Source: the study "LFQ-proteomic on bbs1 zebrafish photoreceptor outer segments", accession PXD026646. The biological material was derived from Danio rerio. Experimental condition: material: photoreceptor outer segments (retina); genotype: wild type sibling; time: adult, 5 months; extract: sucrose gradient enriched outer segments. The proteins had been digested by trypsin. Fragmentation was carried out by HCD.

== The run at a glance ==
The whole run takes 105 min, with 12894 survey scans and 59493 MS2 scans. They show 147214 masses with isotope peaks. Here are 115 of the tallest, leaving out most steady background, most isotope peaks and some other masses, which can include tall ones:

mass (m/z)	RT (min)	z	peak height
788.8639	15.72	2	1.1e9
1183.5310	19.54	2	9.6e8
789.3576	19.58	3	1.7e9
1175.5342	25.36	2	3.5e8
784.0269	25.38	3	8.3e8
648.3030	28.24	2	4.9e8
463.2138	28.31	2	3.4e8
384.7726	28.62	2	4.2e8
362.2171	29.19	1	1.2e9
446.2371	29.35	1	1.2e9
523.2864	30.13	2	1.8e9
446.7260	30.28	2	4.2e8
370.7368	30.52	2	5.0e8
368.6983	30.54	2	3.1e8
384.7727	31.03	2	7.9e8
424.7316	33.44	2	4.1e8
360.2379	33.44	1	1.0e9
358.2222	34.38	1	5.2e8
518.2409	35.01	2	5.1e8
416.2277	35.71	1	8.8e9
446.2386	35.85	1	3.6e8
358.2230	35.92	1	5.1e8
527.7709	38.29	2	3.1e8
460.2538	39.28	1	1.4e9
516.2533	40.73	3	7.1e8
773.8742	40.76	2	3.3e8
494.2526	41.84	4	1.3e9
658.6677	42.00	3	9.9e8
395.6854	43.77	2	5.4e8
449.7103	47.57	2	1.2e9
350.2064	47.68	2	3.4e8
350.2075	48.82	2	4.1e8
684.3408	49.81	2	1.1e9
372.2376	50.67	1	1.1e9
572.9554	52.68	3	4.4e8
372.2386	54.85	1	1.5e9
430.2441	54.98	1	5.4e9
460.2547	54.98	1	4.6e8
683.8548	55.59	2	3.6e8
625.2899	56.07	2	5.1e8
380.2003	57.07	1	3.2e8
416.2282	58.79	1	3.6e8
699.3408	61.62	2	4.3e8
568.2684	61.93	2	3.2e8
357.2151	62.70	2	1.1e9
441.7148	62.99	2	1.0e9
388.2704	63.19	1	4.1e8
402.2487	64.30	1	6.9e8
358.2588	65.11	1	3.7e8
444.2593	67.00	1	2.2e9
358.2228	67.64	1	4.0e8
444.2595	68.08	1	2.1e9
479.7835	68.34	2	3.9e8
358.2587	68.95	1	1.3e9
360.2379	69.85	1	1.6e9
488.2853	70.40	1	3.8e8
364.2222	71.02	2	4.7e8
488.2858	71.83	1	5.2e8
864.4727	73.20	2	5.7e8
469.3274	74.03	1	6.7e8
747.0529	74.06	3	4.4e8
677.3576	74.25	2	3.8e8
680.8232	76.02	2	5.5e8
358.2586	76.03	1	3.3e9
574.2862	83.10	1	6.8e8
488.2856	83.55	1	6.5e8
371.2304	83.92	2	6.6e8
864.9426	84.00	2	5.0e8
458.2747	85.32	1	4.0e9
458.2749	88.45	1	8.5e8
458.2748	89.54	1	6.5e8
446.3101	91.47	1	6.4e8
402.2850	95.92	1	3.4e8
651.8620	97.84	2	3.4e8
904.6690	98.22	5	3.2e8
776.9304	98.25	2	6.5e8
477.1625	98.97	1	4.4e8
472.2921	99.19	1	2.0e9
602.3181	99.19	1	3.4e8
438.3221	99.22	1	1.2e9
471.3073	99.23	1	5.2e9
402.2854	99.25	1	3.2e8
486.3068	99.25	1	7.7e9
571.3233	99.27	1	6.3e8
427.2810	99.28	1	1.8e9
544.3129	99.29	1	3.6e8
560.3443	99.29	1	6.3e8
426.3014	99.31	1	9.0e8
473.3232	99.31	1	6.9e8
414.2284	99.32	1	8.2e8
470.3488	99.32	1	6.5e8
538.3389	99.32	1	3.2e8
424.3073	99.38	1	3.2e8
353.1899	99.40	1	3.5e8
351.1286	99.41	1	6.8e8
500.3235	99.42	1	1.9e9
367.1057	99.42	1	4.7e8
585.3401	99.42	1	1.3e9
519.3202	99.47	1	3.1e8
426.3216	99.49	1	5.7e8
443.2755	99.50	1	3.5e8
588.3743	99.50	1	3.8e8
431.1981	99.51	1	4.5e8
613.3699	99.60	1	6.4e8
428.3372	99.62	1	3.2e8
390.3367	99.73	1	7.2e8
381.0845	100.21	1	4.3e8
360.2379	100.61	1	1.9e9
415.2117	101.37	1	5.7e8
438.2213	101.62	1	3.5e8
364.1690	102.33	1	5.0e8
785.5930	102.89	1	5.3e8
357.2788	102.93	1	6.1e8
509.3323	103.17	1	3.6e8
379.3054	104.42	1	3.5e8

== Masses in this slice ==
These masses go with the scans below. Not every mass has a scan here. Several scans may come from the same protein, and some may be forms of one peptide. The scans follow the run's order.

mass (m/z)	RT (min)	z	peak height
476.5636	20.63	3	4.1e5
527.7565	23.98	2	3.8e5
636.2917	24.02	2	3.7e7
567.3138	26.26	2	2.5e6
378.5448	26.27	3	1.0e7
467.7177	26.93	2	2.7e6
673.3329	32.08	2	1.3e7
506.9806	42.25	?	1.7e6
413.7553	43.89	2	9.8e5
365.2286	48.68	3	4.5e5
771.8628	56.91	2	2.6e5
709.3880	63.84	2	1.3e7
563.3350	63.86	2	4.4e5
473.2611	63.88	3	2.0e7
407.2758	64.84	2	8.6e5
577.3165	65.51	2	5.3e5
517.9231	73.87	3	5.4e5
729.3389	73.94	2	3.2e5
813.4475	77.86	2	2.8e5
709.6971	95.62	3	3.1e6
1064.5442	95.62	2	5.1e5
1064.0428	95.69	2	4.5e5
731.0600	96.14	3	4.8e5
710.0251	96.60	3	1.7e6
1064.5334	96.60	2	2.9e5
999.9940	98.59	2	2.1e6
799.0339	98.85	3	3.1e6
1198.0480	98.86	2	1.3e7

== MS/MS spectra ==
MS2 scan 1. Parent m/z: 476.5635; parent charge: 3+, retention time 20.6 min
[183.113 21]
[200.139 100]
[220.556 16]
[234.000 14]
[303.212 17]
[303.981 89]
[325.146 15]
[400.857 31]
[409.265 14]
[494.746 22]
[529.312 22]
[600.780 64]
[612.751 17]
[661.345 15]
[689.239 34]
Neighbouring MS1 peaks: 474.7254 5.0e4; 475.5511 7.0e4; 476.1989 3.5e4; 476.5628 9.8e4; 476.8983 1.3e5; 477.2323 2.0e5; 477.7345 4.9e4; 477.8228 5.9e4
Annotated peaks: 303.212: y2, 529.312: y4, 494.746: y8(2+), 600.780: y10(2+), 400.857: y10(3+), 200.139: a2
Leading candidate: NLPDDENTPEKR (fairly confident, 90%)
From: Recoverin a (rcvrna, Q4V8S2)

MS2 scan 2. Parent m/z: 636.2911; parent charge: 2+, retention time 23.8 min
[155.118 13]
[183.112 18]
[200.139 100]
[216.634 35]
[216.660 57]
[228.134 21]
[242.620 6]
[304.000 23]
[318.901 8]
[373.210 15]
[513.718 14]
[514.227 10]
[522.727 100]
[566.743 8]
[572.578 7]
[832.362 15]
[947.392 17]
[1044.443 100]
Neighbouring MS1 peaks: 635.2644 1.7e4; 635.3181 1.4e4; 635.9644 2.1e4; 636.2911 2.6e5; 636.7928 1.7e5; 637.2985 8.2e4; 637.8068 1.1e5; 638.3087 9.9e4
Annotated peaks: 373.210: y3, 832.362: y7, 947.392: y8, 1044.443: y9, 522.727: y9(2+), 228.134: b2, 513.718: y9-H2O(2+), 200.139: a2
Leading candidate: NLPDDENTPEK (fairly confident, 90%)
From: Recoverin a (rcvrna, Q4V8S2)

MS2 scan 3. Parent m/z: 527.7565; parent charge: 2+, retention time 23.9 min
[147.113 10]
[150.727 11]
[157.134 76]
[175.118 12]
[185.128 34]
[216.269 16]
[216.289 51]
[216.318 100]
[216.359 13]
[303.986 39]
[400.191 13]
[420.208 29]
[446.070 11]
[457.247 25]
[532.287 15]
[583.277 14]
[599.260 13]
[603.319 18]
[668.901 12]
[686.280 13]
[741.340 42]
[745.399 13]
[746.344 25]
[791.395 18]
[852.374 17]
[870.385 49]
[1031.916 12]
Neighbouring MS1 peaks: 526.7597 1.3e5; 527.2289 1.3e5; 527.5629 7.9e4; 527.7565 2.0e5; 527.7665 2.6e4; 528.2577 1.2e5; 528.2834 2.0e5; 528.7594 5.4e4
Annotated peaks: 147.113: y1, 420.208: y4, 583.277: y5, 741.340: y7, 870.385: y8, 185.128: b2, 852.374: y8-H2O, 157.134: a2
Leading candidate: ALESAYGSEK (confident, 99%)
From: Aflatoxin B1 aldehyde reductase member 3 (akr7a3, Q6DHD5)

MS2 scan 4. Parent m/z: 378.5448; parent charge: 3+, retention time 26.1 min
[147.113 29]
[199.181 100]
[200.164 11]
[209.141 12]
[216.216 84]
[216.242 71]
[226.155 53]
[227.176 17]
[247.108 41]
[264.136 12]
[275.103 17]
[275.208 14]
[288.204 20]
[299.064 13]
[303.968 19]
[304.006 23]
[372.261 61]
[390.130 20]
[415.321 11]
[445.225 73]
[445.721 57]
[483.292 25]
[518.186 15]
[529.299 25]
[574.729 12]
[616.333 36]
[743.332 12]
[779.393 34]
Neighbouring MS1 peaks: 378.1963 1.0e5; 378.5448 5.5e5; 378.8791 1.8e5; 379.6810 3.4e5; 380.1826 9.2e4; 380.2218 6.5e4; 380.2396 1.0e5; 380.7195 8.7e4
Annotated peaks: 147.113: y1, 275.208: y2, 372.261: y3, 616.333: y5, 779.393: y6, 227.176: b2, 483.292: y4-H2O, 445.225: y7-H2O(2+), 445.721: y7-NH3(2+), 199.181: a2, 226.155: internal-PK
Leading candidate: LIQYDEPKK (confident, 99%)
From: Recoverin a (rcvrna, Q4V8S2)

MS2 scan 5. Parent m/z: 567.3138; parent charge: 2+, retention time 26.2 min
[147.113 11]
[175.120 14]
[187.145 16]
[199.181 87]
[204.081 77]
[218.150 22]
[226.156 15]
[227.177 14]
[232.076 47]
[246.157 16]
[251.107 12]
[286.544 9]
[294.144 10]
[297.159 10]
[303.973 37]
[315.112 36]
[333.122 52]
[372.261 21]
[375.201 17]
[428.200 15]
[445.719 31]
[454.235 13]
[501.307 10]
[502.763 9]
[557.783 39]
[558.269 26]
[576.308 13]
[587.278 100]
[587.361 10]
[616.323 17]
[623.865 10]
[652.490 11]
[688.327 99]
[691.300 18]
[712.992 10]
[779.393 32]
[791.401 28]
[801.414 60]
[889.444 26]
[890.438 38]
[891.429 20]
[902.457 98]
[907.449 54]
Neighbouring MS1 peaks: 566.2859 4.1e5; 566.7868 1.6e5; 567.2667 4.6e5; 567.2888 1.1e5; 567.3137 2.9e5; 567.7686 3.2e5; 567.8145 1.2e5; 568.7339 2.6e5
The same neutral mass as scan 4, in a different charge state and at about the same time. The peaks in common include that scan's b2, y1, y3, y5 and y6.
Annotated peaks: 147.113: y1, 372.261: y3, 501.307: y4, 616.323: y5, 779.393: y6, 907.449: y7, 454.235: y7(2+), 227.177: b2, 889.444: y7-H2O, 890.438: y7-NH3, 445.719: y7-NH3(2+), 199.181: a2
Leading candidate: LIQYDEPKK (confident, 99%)
From: Recoverin a (rcvrna, Q4V8S2)
Likely also present: C(+57.02)ATITPDEAR/2 at m/z 567.27, with 175.120: y1, 232.076: b2, 246.157: y2, 333.122: b3, 375.201: y3, 587.278: y5, 688.327: y6, 801.414: y7, 902.457: y8

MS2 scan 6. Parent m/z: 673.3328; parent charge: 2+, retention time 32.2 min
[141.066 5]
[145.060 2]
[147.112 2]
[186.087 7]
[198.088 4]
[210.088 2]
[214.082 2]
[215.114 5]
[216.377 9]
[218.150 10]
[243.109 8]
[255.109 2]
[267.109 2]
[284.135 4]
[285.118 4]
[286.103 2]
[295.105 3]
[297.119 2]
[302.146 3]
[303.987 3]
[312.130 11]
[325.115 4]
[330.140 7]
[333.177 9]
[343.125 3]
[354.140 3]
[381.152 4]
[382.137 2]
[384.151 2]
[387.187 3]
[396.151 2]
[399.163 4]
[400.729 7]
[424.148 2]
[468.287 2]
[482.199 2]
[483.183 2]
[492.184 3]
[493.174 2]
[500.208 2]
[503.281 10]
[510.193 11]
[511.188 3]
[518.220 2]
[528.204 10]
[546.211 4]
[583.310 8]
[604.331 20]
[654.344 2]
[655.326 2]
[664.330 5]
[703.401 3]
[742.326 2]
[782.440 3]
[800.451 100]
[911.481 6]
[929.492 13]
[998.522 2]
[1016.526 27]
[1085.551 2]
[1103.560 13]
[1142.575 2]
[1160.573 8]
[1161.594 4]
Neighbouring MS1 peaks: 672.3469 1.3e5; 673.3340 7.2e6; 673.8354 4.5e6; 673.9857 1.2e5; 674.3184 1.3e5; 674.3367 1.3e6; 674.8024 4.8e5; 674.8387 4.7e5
Annotated peaks: no assignments
Leading candidate: no reliable match

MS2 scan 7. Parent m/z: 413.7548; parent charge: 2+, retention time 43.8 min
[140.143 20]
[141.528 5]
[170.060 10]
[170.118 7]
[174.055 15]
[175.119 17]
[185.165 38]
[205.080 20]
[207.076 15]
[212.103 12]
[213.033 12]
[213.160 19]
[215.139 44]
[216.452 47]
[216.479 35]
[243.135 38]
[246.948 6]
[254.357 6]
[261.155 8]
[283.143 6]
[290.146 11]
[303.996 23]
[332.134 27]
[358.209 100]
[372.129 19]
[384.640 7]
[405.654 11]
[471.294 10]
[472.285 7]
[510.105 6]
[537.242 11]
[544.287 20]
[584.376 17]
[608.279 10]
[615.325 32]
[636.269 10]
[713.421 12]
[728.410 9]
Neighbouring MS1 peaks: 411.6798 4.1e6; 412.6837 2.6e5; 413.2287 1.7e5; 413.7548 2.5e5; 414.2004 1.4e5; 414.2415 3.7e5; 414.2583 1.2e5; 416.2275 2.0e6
Annotated peaks: 261.155: y2, 358.209: y3, 471.294: y4, 584.376: y5, 713.421: y6, 243.135: b2, 215.139: a2
Leading candidate: IEIIPNK (confident, 99%)
From: Heat shock protein 90, alpha (cytosolic), class A member 1, Tandem duplicate 2 (hsp90aa1.2, Q5RG12)

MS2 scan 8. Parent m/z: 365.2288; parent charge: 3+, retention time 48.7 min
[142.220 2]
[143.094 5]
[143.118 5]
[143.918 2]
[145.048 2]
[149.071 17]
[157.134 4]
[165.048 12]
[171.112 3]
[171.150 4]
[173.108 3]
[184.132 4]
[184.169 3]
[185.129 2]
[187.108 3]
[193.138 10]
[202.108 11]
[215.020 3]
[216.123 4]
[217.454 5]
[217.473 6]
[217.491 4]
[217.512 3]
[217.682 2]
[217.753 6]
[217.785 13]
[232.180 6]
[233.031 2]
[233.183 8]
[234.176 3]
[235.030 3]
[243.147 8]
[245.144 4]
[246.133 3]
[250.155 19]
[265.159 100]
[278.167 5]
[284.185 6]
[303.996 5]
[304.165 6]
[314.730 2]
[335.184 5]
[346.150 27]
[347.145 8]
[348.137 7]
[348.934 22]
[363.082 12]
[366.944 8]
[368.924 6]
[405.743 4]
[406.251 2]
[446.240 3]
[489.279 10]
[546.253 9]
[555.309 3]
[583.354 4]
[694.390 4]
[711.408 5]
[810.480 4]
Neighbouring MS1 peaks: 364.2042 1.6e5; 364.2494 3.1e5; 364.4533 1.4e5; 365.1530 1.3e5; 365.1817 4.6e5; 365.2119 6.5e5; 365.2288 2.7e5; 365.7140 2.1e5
Annotated peaks: 583.354: y5, 711.408: y6, 810.480: y7, 405.743: y7(2+), 185.129: b2, 694.390: y6-NH3, 157.134: a2
Leading candidate: LAVVQLHVSK (fairly confident, 90%)
From: Omega-amidase NIT2 (nit2, Q4VBV9)

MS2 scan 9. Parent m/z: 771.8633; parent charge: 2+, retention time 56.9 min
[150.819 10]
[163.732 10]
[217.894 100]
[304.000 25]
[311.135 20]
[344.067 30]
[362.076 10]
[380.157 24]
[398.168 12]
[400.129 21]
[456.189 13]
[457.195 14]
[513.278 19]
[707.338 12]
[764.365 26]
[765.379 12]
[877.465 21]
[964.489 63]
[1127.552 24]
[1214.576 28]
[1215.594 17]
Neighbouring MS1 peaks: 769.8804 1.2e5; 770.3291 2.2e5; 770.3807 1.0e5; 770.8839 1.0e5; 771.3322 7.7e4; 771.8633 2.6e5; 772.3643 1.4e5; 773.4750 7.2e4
Annotated peaks: 764.365: y7, 877.465: y8, 964.489: y9, 1127.552: y10, 1214.576: y11, 707.338: y13(2+), 311.135: b3-H2O, 398.168: b4-H2O
Leading candidate: EAQSYSLNAAEGFR (fairly confident, 90%)
From: Glutamate receptor (si:ch211-251b21.1, B8JLR6)

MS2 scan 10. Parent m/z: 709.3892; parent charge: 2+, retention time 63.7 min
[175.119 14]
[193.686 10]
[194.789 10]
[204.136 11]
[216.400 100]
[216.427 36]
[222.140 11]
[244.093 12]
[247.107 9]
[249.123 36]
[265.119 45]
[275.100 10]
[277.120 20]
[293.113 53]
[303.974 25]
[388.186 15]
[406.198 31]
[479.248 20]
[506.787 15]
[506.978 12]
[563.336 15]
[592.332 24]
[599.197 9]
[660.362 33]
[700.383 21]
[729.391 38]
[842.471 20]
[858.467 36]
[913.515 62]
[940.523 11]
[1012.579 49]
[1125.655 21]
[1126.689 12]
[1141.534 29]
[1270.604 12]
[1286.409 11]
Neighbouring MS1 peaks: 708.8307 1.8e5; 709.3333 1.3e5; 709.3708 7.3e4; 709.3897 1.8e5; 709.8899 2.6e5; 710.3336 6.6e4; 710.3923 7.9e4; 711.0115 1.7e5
Annotated peaks: 204.136: y2, 479.248: y5, 592.332: y6, 729.391: y7, 842.471: y8, 913.515: y9, 1012.579: y10, 506.787: y10(2+), 1125.655: y11, 563.336: y11(2+), 293.113: b2, 406.198: b3, 275.100: b2-H2O, 388.186: b3-H2O, 265.119: a2, 700.383: parent-H2O(2+)
Leading candidate: EYIVALHLTSSGK (confident, 99%)
From: Recoverin a (rcvrna, Q4V8S2)

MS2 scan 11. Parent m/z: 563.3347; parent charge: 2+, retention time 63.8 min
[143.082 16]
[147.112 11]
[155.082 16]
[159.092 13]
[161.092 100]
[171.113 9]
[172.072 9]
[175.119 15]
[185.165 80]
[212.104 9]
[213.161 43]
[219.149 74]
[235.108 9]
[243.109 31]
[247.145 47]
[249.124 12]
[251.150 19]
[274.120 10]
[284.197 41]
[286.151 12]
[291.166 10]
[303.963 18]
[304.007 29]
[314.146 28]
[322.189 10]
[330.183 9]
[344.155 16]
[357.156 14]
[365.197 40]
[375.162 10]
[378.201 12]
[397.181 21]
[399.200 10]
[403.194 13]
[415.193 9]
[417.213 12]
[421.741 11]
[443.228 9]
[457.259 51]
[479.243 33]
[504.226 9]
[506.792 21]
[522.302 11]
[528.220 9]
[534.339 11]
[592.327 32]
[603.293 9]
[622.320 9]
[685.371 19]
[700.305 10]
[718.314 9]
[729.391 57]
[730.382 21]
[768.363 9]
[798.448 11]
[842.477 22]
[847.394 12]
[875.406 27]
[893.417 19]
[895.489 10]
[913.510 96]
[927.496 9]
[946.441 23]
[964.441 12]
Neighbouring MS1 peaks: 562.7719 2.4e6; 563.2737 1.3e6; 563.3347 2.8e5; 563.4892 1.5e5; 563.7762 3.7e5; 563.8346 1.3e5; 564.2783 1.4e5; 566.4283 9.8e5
Against scan 10, the neutral mass is about 292.11 Da lighter. The two peak together, so the shorter may have broken off the longer in the ion source. The peaks in common include scan 10's y5, y6, y7, y8, y9 and y10(2+).
Annotated peaks: 147.112: y1, 291.166: y3, 378.201: y4, 479.243: y5, 592.327: y6, 729.391: y7, 365.197: y7(2+), 842.477: y8, 421.741: y8(2+), 913.510: y9, 457.259: y9(2+), 506.792: y10(2+), 213.161: b2, 284.197: b3, 534.339: b5, 895.489: y9-H2O, 185.165: a2, 171.113: internal-VA, 251.150: internal-LH, 322.189: internal-ALH
Leading candidate: IVALHLTSSGK (confident, 99%)
From: Recoverin a (rcvrna, Q4V8S2)

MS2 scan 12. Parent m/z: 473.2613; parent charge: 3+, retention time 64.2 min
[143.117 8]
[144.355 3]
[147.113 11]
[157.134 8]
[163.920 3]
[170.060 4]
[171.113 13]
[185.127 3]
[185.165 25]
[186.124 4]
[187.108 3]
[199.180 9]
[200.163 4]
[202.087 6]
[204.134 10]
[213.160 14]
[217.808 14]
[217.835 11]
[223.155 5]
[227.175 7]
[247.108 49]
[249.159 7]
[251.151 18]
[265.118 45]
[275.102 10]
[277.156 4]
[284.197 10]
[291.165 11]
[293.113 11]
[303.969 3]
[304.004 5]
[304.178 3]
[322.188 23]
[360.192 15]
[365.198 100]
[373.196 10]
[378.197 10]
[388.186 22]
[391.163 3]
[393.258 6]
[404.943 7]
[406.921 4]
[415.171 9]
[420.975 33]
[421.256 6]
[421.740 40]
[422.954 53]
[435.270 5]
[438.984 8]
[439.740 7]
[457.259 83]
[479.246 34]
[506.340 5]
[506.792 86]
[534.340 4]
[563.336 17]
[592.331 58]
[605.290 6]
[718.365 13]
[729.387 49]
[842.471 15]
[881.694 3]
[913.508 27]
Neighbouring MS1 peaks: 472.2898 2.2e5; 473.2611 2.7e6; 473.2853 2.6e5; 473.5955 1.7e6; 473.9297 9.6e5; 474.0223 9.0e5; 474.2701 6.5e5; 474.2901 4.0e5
The same neutral mass as scan 10, at another charge. Recurring here: that scan's y2, y5, y6, y7, y8, y9, y10(2+) and y11(2+).
Annotated peaks: 147.113: y1, 204.134: y2, 291.165: y3, 378.197: y4, 479.246: y5, 592.331: y6, 729.387: y7, 365.198: y7(2+), 842.471: y8, 421.740: y8(2+), 913.508: y9, 457.259: y9(2+), 506.792: y10(2+), 563.336: y11(2+), 293.113: b2, 186.124: y2-H2O, 187.108: y2-NH3, 275.102: b2-H2O, 388.186: b3-H2O, 265.118: a2, 143.117: internal-VA-CO, 157.134: internal-AL-CO, 171.113: internal-VA, 185.127: internal-AL, 185.165: internal-IV-CO, 213.160: internal-IV, 223.155: internal-LH-CO, 249.159: internal-YI-CO, 251.151: internal-LH, 277.156: internal-YI, 284.197: internal-IVA, 322.188: internal-ALH, 421.256: internal-VALH, 435.270: internal-ALHL
Leading candidate: EYIVALHLTSSGK (confident, 99%)
From: Recoverin a (rcvrna, Q4V8S2)

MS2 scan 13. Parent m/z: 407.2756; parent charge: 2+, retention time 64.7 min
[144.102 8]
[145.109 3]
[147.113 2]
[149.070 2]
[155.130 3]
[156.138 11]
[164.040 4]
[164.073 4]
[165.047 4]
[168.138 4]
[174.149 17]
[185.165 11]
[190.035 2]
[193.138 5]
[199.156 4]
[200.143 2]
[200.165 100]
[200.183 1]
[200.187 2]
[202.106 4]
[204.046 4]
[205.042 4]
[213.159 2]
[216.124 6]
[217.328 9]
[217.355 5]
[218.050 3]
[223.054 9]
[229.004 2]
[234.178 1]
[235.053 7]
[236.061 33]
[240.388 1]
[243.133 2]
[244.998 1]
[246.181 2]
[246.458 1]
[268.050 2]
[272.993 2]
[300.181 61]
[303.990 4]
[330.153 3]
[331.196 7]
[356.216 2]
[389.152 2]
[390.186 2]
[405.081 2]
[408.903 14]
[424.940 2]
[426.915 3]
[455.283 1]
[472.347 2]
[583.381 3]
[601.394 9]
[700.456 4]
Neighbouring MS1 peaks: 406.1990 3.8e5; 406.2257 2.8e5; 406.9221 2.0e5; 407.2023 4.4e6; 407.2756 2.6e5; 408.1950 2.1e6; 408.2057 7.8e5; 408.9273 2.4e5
Annotated peaks: 147.113: y1, 246.181: y2, 472.347: y4, 601.394: y5, 700.456: y6, 213.159: b2, 455.283: b4, 583.381: y5-H2O, 185.165: a2
Leading candidate: LVELLVK (fairly confident, 85%); or IVELLVK (doubtful, 5%)
From: Uncharacterized protein LOC570464 precursor (wu:fu71h07, A4JYP9)

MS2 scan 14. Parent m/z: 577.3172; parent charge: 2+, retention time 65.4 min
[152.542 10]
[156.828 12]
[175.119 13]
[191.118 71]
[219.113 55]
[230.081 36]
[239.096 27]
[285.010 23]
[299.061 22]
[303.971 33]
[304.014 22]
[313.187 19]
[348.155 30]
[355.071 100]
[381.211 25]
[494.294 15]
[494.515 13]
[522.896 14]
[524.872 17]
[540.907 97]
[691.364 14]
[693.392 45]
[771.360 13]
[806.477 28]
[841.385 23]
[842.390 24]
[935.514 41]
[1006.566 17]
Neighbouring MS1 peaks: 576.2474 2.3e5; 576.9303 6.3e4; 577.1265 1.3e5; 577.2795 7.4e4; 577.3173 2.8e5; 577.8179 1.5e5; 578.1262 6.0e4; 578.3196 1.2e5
Annotated peaks: 381.211: y3, 494.294: y4, 693.392: y6, 806.477: y7, 935.514: y8, 1006.566: y9, 219.113: b2, 348.155: b3, 191.118: a2, 313.187: internal-LAQ
Leading candidate: FAELAQIYAK (confident, 99%)
From: Omega-amidase NIT2 (nit2, Q4VBV9)

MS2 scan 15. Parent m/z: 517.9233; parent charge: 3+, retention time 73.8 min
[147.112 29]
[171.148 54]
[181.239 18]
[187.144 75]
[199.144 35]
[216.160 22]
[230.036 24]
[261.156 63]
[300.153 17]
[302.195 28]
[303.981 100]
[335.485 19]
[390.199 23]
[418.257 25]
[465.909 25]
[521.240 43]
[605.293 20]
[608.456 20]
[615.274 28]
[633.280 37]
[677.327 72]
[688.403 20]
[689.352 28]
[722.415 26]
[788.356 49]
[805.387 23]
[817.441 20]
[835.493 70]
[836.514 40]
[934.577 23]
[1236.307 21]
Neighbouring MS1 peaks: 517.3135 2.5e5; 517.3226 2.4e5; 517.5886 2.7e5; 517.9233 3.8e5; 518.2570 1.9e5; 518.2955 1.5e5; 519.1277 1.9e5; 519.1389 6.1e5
Annotated peaks: 147.112: y1, 261.156: y2, 390.199: y3, 521.240: y4, 677.327: y6, 805.387: y7, 300.153: b3, 633.280: b6, 788.356: y7-NH3, 615.274: b6-H2O, 605.293: a6
Leading candidate: IGEGEFIQGVMENK isolated at M+1 (confident, 99%)
From: Recoverin a (rcvrna, Q4V8S2)

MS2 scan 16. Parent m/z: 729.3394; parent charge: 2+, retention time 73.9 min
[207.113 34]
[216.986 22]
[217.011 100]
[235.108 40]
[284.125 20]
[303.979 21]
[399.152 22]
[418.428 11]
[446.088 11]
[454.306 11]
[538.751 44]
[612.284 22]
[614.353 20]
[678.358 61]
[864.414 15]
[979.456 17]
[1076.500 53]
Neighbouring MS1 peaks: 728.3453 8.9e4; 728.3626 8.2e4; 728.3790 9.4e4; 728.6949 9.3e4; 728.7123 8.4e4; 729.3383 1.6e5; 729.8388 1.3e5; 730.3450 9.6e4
Annotated peaks: 678.358: y6, 864.414: y8, 979.456: y9, 1076.500: y10, 538.751: y10(2+), 612.284: y11(2+), 235.108: b2, 207.113: a2, 284.125: internal-PDA, 399.152: internal-PDAD
Leading candidate: SFFPDADPTAYAR (fairly confident, 90%)
From: Recoverin a (rcvrna, Q4V8S2)

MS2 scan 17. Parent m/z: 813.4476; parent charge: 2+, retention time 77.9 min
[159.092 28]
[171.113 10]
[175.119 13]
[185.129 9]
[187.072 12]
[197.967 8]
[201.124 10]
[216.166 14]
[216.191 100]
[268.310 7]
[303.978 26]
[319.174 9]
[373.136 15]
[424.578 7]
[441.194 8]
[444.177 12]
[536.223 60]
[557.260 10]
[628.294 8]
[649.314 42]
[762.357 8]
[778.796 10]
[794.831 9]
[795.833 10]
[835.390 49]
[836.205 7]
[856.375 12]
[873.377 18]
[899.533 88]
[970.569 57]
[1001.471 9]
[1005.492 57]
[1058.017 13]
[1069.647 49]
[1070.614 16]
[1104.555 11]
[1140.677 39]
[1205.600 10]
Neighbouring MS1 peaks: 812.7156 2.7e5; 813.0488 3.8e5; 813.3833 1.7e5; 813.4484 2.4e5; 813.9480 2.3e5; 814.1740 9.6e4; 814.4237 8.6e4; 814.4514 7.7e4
Annotated peaks: 175.119: y1, 899.533: y8, 970.569: y9, 1069.647: y10, 1140.677: y11, 187.072: b2, 373.136: b4, 557.260: b6
Leading candidate: GEADIAVAPLTLTAQR (fairly confident, 90%)
From: Glutamate receptor (si:ch211-251b21.1, B8JLR6)
Likely also present: IASEETNQPTC(+57.02)TVGLWIGC(+57.02)GSR/3 at m/z 812.71, with 185.129: b2, 319.174: y3, 536.223: y5, 649.314: y6, 835.390: y7, 1005.492: y9

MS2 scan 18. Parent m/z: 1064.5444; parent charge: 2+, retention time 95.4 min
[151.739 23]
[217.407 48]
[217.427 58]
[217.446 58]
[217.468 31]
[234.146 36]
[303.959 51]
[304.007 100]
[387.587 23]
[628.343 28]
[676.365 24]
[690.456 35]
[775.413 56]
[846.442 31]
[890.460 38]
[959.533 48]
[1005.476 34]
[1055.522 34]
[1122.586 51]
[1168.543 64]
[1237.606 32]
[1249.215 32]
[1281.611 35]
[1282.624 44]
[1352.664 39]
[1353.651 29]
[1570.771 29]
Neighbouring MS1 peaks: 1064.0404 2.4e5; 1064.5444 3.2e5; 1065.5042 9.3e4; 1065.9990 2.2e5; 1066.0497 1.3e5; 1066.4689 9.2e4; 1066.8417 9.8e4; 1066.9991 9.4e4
Annotated peaks: 234.146: y2, 676.365: y7, 890.460: y9, 1005.476: y10, 1168.543: y11, 1281.611: y12, 1352.664: y13, 1570.771: y15, 628.343: b5, 775.413: b6, 846.442: b7, 959.533: b8, 1122.586: b9, 1237.606: b10, 1055.522: parent-NH3(2+), 1282.624: y12 13C
Leading candidate: KLEWAFALYDVDGNGTISK isolated at M+1 (confident, 99%)
From: Recoverin a (rcvrna, Q4V8S2)

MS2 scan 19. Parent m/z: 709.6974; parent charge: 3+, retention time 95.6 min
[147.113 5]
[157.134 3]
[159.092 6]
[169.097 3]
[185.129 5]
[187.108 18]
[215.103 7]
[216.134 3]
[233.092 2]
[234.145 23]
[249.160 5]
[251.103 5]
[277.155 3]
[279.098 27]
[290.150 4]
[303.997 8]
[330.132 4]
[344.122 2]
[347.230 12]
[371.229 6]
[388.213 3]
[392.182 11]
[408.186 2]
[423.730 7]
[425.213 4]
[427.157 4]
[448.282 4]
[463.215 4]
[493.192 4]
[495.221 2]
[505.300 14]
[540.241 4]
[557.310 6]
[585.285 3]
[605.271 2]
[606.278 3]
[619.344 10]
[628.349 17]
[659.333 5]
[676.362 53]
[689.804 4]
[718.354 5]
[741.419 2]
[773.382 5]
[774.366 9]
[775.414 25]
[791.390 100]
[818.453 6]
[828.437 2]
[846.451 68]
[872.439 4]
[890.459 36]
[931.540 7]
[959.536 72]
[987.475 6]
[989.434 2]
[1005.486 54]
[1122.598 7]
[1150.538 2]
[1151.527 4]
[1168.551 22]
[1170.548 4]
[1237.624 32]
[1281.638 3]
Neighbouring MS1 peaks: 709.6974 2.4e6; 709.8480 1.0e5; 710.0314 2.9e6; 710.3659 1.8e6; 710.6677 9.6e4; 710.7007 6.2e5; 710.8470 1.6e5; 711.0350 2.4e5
Annotated peaks: 147.113: y1, 234.145: y2, 347.230: y3, 448.282: y4, 505.300: y5, 619.344: y6, 676.362: y7, 791.390: y8, 890.459: y9, 1005.486: y10, 1168.551: y11, 1281.638: y12, 371.229: b3, 557.310: b4, 628.349: b5, 775.414: b6, 388.213: b6(2+), 846.451: b7, 423.730: b7(2+), 959.536: b8, 1122.598: b9, 1237.624: b10, 216.134: y2-H2O, 659.333: y7-NH3, 773.382: y8-H2O, 774.366: y8-NH3, 987.475: y10-H2O, 1150.538: y11-H2O, 1151.527: y11-NH3, 828.437: b7-H2O, 818.453: a7, 931.540: a8, 157.134: internal-AL-CO, 185.129: internal-AL, 187.108: internal-DV-CO, 215.103: internal-DV, 249.160: internal-LY-CO, 251.103: internal-YD-CO, 277.155: internal-LY, 279.098: internal-YD, 290.150: internal-AFA, 330.132: internal-DVD, 344.122: internal-DGNG, 392.182: internal-LYD, 493.192: internal-YDVD, 159.092: immonium W
Leading candidate: KLEWAFALYDVDGNGTISK (confident, 99%)
From: Recoverin a (rcvrna, Q4V8S2)

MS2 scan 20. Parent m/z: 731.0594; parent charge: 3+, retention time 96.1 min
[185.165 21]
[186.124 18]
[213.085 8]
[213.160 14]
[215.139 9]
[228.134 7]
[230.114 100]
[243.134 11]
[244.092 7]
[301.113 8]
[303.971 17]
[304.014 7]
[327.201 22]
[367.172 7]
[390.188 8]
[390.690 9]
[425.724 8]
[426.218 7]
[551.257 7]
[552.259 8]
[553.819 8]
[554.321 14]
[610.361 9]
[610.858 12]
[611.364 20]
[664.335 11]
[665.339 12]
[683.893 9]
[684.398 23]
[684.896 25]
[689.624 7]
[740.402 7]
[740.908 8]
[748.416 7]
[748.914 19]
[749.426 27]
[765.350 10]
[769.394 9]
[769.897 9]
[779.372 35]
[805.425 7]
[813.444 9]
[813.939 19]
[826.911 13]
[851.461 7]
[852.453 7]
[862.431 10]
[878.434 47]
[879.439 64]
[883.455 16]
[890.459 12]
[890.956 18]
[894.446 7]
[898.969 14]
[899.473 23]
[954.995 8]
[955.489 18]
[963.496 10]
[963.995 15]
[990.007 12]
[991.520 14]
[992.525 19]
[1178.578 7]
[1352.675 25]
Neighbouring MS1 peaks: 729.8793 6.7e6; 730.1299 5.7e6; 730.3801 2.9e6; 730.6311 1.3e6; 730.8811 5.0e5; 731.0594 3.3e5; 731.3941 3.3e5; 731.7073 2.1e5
Annotated peaks: 1352.675: y11, 769.394: y13(2+), 826.911: y14(2+), 883.455: y15(2+), 990.007: y17(2+), 213.160: b2, 327.201: b3, 185.165: a2, 769.897: y13(2+) 13C
Leading candidate: VLNVIDGKPSIEEQFDIFK (fairly confident, 90%)
From: Uncharacterized protein LOC570464 precursor (wu:fu71h07, A4JYP9)

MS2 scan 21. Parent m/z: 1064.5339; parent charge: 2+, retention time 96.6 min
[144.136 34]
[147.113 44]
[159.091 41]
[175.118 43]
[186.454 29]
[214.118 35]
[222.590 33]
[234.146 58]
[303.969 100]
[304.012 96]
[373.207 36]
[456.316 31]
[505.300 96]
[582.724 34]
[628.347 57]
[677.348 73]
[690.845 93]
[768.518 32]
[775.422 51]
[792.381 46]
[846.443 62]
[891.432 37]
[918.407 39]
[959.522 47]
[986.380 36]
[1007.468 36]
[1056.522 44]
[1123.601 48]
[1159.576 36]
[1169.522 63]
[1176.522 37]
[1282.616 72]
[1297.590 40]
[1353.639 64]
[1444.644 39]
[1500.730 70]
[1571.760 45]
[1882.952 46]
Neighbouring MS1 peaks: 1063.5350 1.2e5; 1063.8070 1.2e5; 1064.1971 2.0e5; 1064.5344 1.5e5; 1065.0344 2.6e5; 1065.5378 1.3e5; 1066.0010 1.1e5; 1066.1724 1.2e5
Against scan 19, the neutral mass is about 0.98 Da heavier. Recurring here: that scan's b5, b6, b7, b8, y1, y2 and y5. Moved by the same mass: scan 19's y7 to 677.348, y8 to 792.381, y9 to 891.432, y11 to 1169.522, y12 to 1282.616.
Annotated peaks: 147.113: y1, 234.146: y2, 505.300: y5, 677.348: y7, 792.381: y8, 891.432: y9, 1169.522: y11, 1282.616: y12, 1353.639: y13, 1500.730: y14, 1571.760: y15, 628.347: b5, 775.422: b6, 846.443: b7, 959.522: b8, 159.091: immonium W
Leading candidate: KLEWAFALYDVDGN(+0.98)GTISK (confident, 98%)
From: Recoverin a (rcvrna, Q4V8S2)

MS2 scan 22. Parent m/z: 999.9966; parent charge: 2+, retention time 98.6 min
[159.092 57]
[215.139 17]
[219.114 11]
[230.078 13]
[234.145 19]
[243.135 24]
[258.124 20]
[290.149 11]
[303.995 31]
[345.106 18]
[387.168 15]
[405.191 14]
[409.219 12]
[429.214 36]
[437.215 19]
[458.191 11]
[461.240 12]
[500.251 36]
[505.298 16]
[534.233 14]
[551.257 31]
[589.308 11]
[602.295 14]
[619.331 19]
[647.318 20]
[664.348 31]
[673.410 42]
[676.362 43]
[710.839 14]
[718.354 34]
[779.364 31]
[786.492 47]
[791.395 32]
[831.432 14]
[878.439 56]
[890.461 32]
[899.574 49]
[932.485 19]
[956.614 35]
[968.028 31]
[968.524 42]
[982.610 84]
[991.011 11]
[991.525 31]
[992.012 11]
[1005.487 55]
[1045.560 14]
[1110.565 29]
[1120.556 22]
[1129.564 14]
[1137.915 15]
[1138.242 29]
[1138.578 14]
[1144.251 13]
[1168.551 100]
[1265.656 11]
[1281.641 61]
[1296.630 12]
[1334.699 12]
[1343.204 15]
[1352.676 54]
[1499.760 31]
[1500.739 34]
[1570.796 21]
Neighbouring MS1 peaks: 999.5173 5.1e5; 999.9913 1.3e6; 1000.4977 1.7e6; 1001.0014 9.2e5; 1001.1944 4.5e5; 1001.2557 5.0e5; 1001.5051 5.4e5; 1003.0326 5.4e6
Against scan 19, the neutral mass is about 128.09 Da lighter. The peaks in common include scan 19's y5, y6, y7, y8, y9, y10, y11 and y12. Shifted by that mass: that scan's b3 to 243.135 (b2 here), b4 to 429.214 (b3 here), b5 to 500.251 (b4 here), b6 to 647.318 (b5 here), b7 to 718.354 (b6 here).
Annotated peaks: 234.145: y2, 505.298: y5, 619.331: y6, 676.362: y7, 791.395: y8, 890.461: y9, 1005.487: y10, 1168.551: y11, 1281.641: y12, 1352.676: y13, 1499.760: y14, 1570.796: y15, 243.135: b2, 429.214: b3, 500.251: b4, 647.318: b5, 718.354: b6, 831.432: b7, 437.215: y9-NH3(2+), 215.139: a2, 219.114: internal-AF, 258.124: internal-WA, 290.149: internal-AFA, 387.168: internal-EWA, 405.191: internal-WAF, 534.233: internal-EWAF, 159.092: immonium W
Leading candidate: LEWAFALYDVDGNGTISK (confident, 99%)
From: Recoverin a (rcvrna, Q4V8S2)

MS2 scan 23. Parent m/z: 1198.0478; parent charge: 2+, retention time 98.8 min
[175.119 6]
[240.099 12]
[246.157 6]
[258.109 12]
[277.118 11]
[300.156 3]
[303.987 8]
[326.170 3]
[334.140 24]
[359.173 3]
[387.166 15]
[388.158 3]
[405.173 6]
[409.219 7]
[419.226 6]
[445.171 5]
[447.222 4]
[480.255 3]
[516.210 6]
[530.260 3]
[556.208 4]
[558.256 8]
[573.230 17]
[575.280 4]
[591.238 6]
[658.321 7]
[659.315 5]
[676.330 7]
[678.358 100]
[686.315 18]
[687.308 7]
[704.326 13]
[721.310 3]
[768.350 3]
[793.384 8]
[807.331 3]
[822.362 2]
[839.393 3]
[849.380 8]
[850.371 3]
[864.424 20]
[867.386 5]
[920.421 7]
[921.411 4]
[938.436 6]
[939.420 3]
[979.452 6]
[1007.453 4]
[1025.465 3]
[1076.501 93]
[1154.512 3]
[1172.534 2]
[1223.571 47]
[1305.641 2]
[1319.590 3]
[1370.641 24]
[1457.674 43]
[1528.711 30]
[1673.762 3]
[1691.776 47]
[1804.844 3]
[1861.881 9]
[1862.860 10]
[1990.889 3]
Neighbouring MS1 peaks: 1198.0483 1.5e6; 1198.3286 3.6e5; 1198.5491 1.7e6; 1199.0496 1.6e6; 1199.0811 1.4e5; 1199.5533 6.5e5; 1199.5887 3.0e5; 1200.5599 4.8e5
Against scan 16, the neutral mass is about 937.42 Da heavier. The peaks in common include scan 16's y6, y8, y9 and y10. Moved by the same mass: that scan's b2 to 1172.534 (b10 here).
Annotated peaks: 175.119: y1, 246.157: y2, 409.219: y3, 480.255: y4, 678.358: y6, 793.384: y7, 864.424: y8, 979.452: y9, 1076.501: y10, 1223.571: y11, 1370.641: y12, 1457.674: y13, 1528.711: y14, 1691.776: y15, 1804.844: y16, 1861.881: y17, 258.109: b2, 405.173: b3, 591.238: b5, 704.326: b6, 867.386: b7, 938.436: b8, 1025.465: b9, 1172.534: b10, 1319.590: b11, 1673.762: y15-H2O, 240.099: b2-H2O, 387.166: b3-H2O, 516.210: b4-H2O, 573.230: b5-H2O, 686.315: b6-H2O, 687.308: b6-NH3, 849.380: b7-H2O, 850.371: b7-NH3, 920.421: b8-H2O, 921.411: b8-NH3, 1007.453: b9-H2O, 1154.512: b10-H2O, 676.330: a6, 839.393: a7, 277.118: internal-FE, 300.156: internal-EGI, 334.140: internal-FEG, 447.222: internal-FEGI
Leading candidate: EQFEGIYASFFPDADPTAYAR (confident, 99%)
From: Recoverin a (rcvrna, Q4V8S2)

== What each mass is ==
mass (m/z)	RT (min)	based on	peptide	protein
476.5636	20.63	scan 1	NLPDDENTPEKR	rcvrna
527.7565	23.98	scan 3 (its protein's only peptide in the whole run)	ALESAYGSEK	akr7a3 (rests on one peptide)
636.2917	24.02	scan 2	NLPDDENTPEK	rcvrna
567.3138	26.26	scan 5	LIQYDEPKK	rcvrna
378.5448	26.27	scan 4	LIQYDEPKK	rcvrna
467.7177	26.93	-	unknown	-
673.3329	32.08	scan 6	unknown	-
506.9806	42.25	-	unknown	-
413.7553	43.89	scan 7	IEIIPNK	hsp90aa1.2
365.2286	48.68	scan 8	LAVVQLHVSK	nit2
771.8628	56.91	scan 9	EAQSYSLNAAEGFR	si:ch211-251b21.1
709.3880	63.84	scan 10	EYIVALHLTSSGK	rcvrna
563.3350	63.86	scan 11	IVALHLTSSGK	rcvrna
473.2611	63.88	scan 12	EYIVALHLTSSGK	rcvrna
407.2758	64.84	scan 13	LVELLVK	wu:fu71h07
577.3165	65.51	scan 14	FAELAQIYAK	nit2
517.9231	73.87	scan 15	IGEGEFIQGVMENK isolated at M+1	rcvrna
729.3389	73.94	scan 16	SFFPDADPTAYAR	rcvrna
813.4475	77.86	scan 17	GEADIAVAPLTLTAQR	si:ch211-251b21.1
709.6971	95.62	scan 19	KLEWAFALYDVDGNGTISK	rcvrna
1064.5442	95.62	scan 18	KLEWAFALYDVDGNGTISK isolated at M+1	rcvrna
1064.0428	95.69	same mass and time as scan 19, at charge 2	KLEWAFALYDVDGNGTISK	rcvrna
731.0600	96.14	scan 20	VLNVIDGKPSIEEQFDIFK	wu:fu71h07
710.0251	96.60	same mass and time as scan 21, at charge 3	KLEWAFALYDVDGN(+0.98)GTISK	rcvrna
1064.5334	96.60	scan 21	KLEWAFALYDVDGN(+0.98)GTISK	rcvrna
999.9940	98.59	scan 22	LEWAFALYDVDGNGTISK	rcvrna
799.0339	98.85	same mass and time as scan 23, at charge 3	EQFEGIYASFFPDADPTAYAR	rcvrna
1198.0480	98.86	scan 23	EQFEGIYASFFPDADPTAYAR	rcvrna

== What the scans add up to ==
- Scans 1, 2, 4, 5, 10, 11, 12, 15, 16, 18, 19, 21, 22 and 23: 10 peptides of Recoverin a (rcvrna, Q4V8S2). These scans cover residues 47-67, 85-97, 101-119, 140-151, 167-180 and 185-193 of its 203 residues.
- Scans 8 and 14: 2 peptides of Omega-amidase NIT2 (nit2, Q4VBV9). These scans cover residues 6-15 and 158-167 of its 277 residues.
- Scans 9 and 17: 2 peptides of Glutamate receptor (si:ch211-251b21.1, B8JLR6). These scans cover residues 91-106 and 288-301 of its 458 residues.
- Scans 13 and 20: 2 peptides of Uncharacterized protein LOC570464 precursor (wu:fu71h07, A4JYP9). These scans cover residues 57-75 and 117-123 of its 174 residues.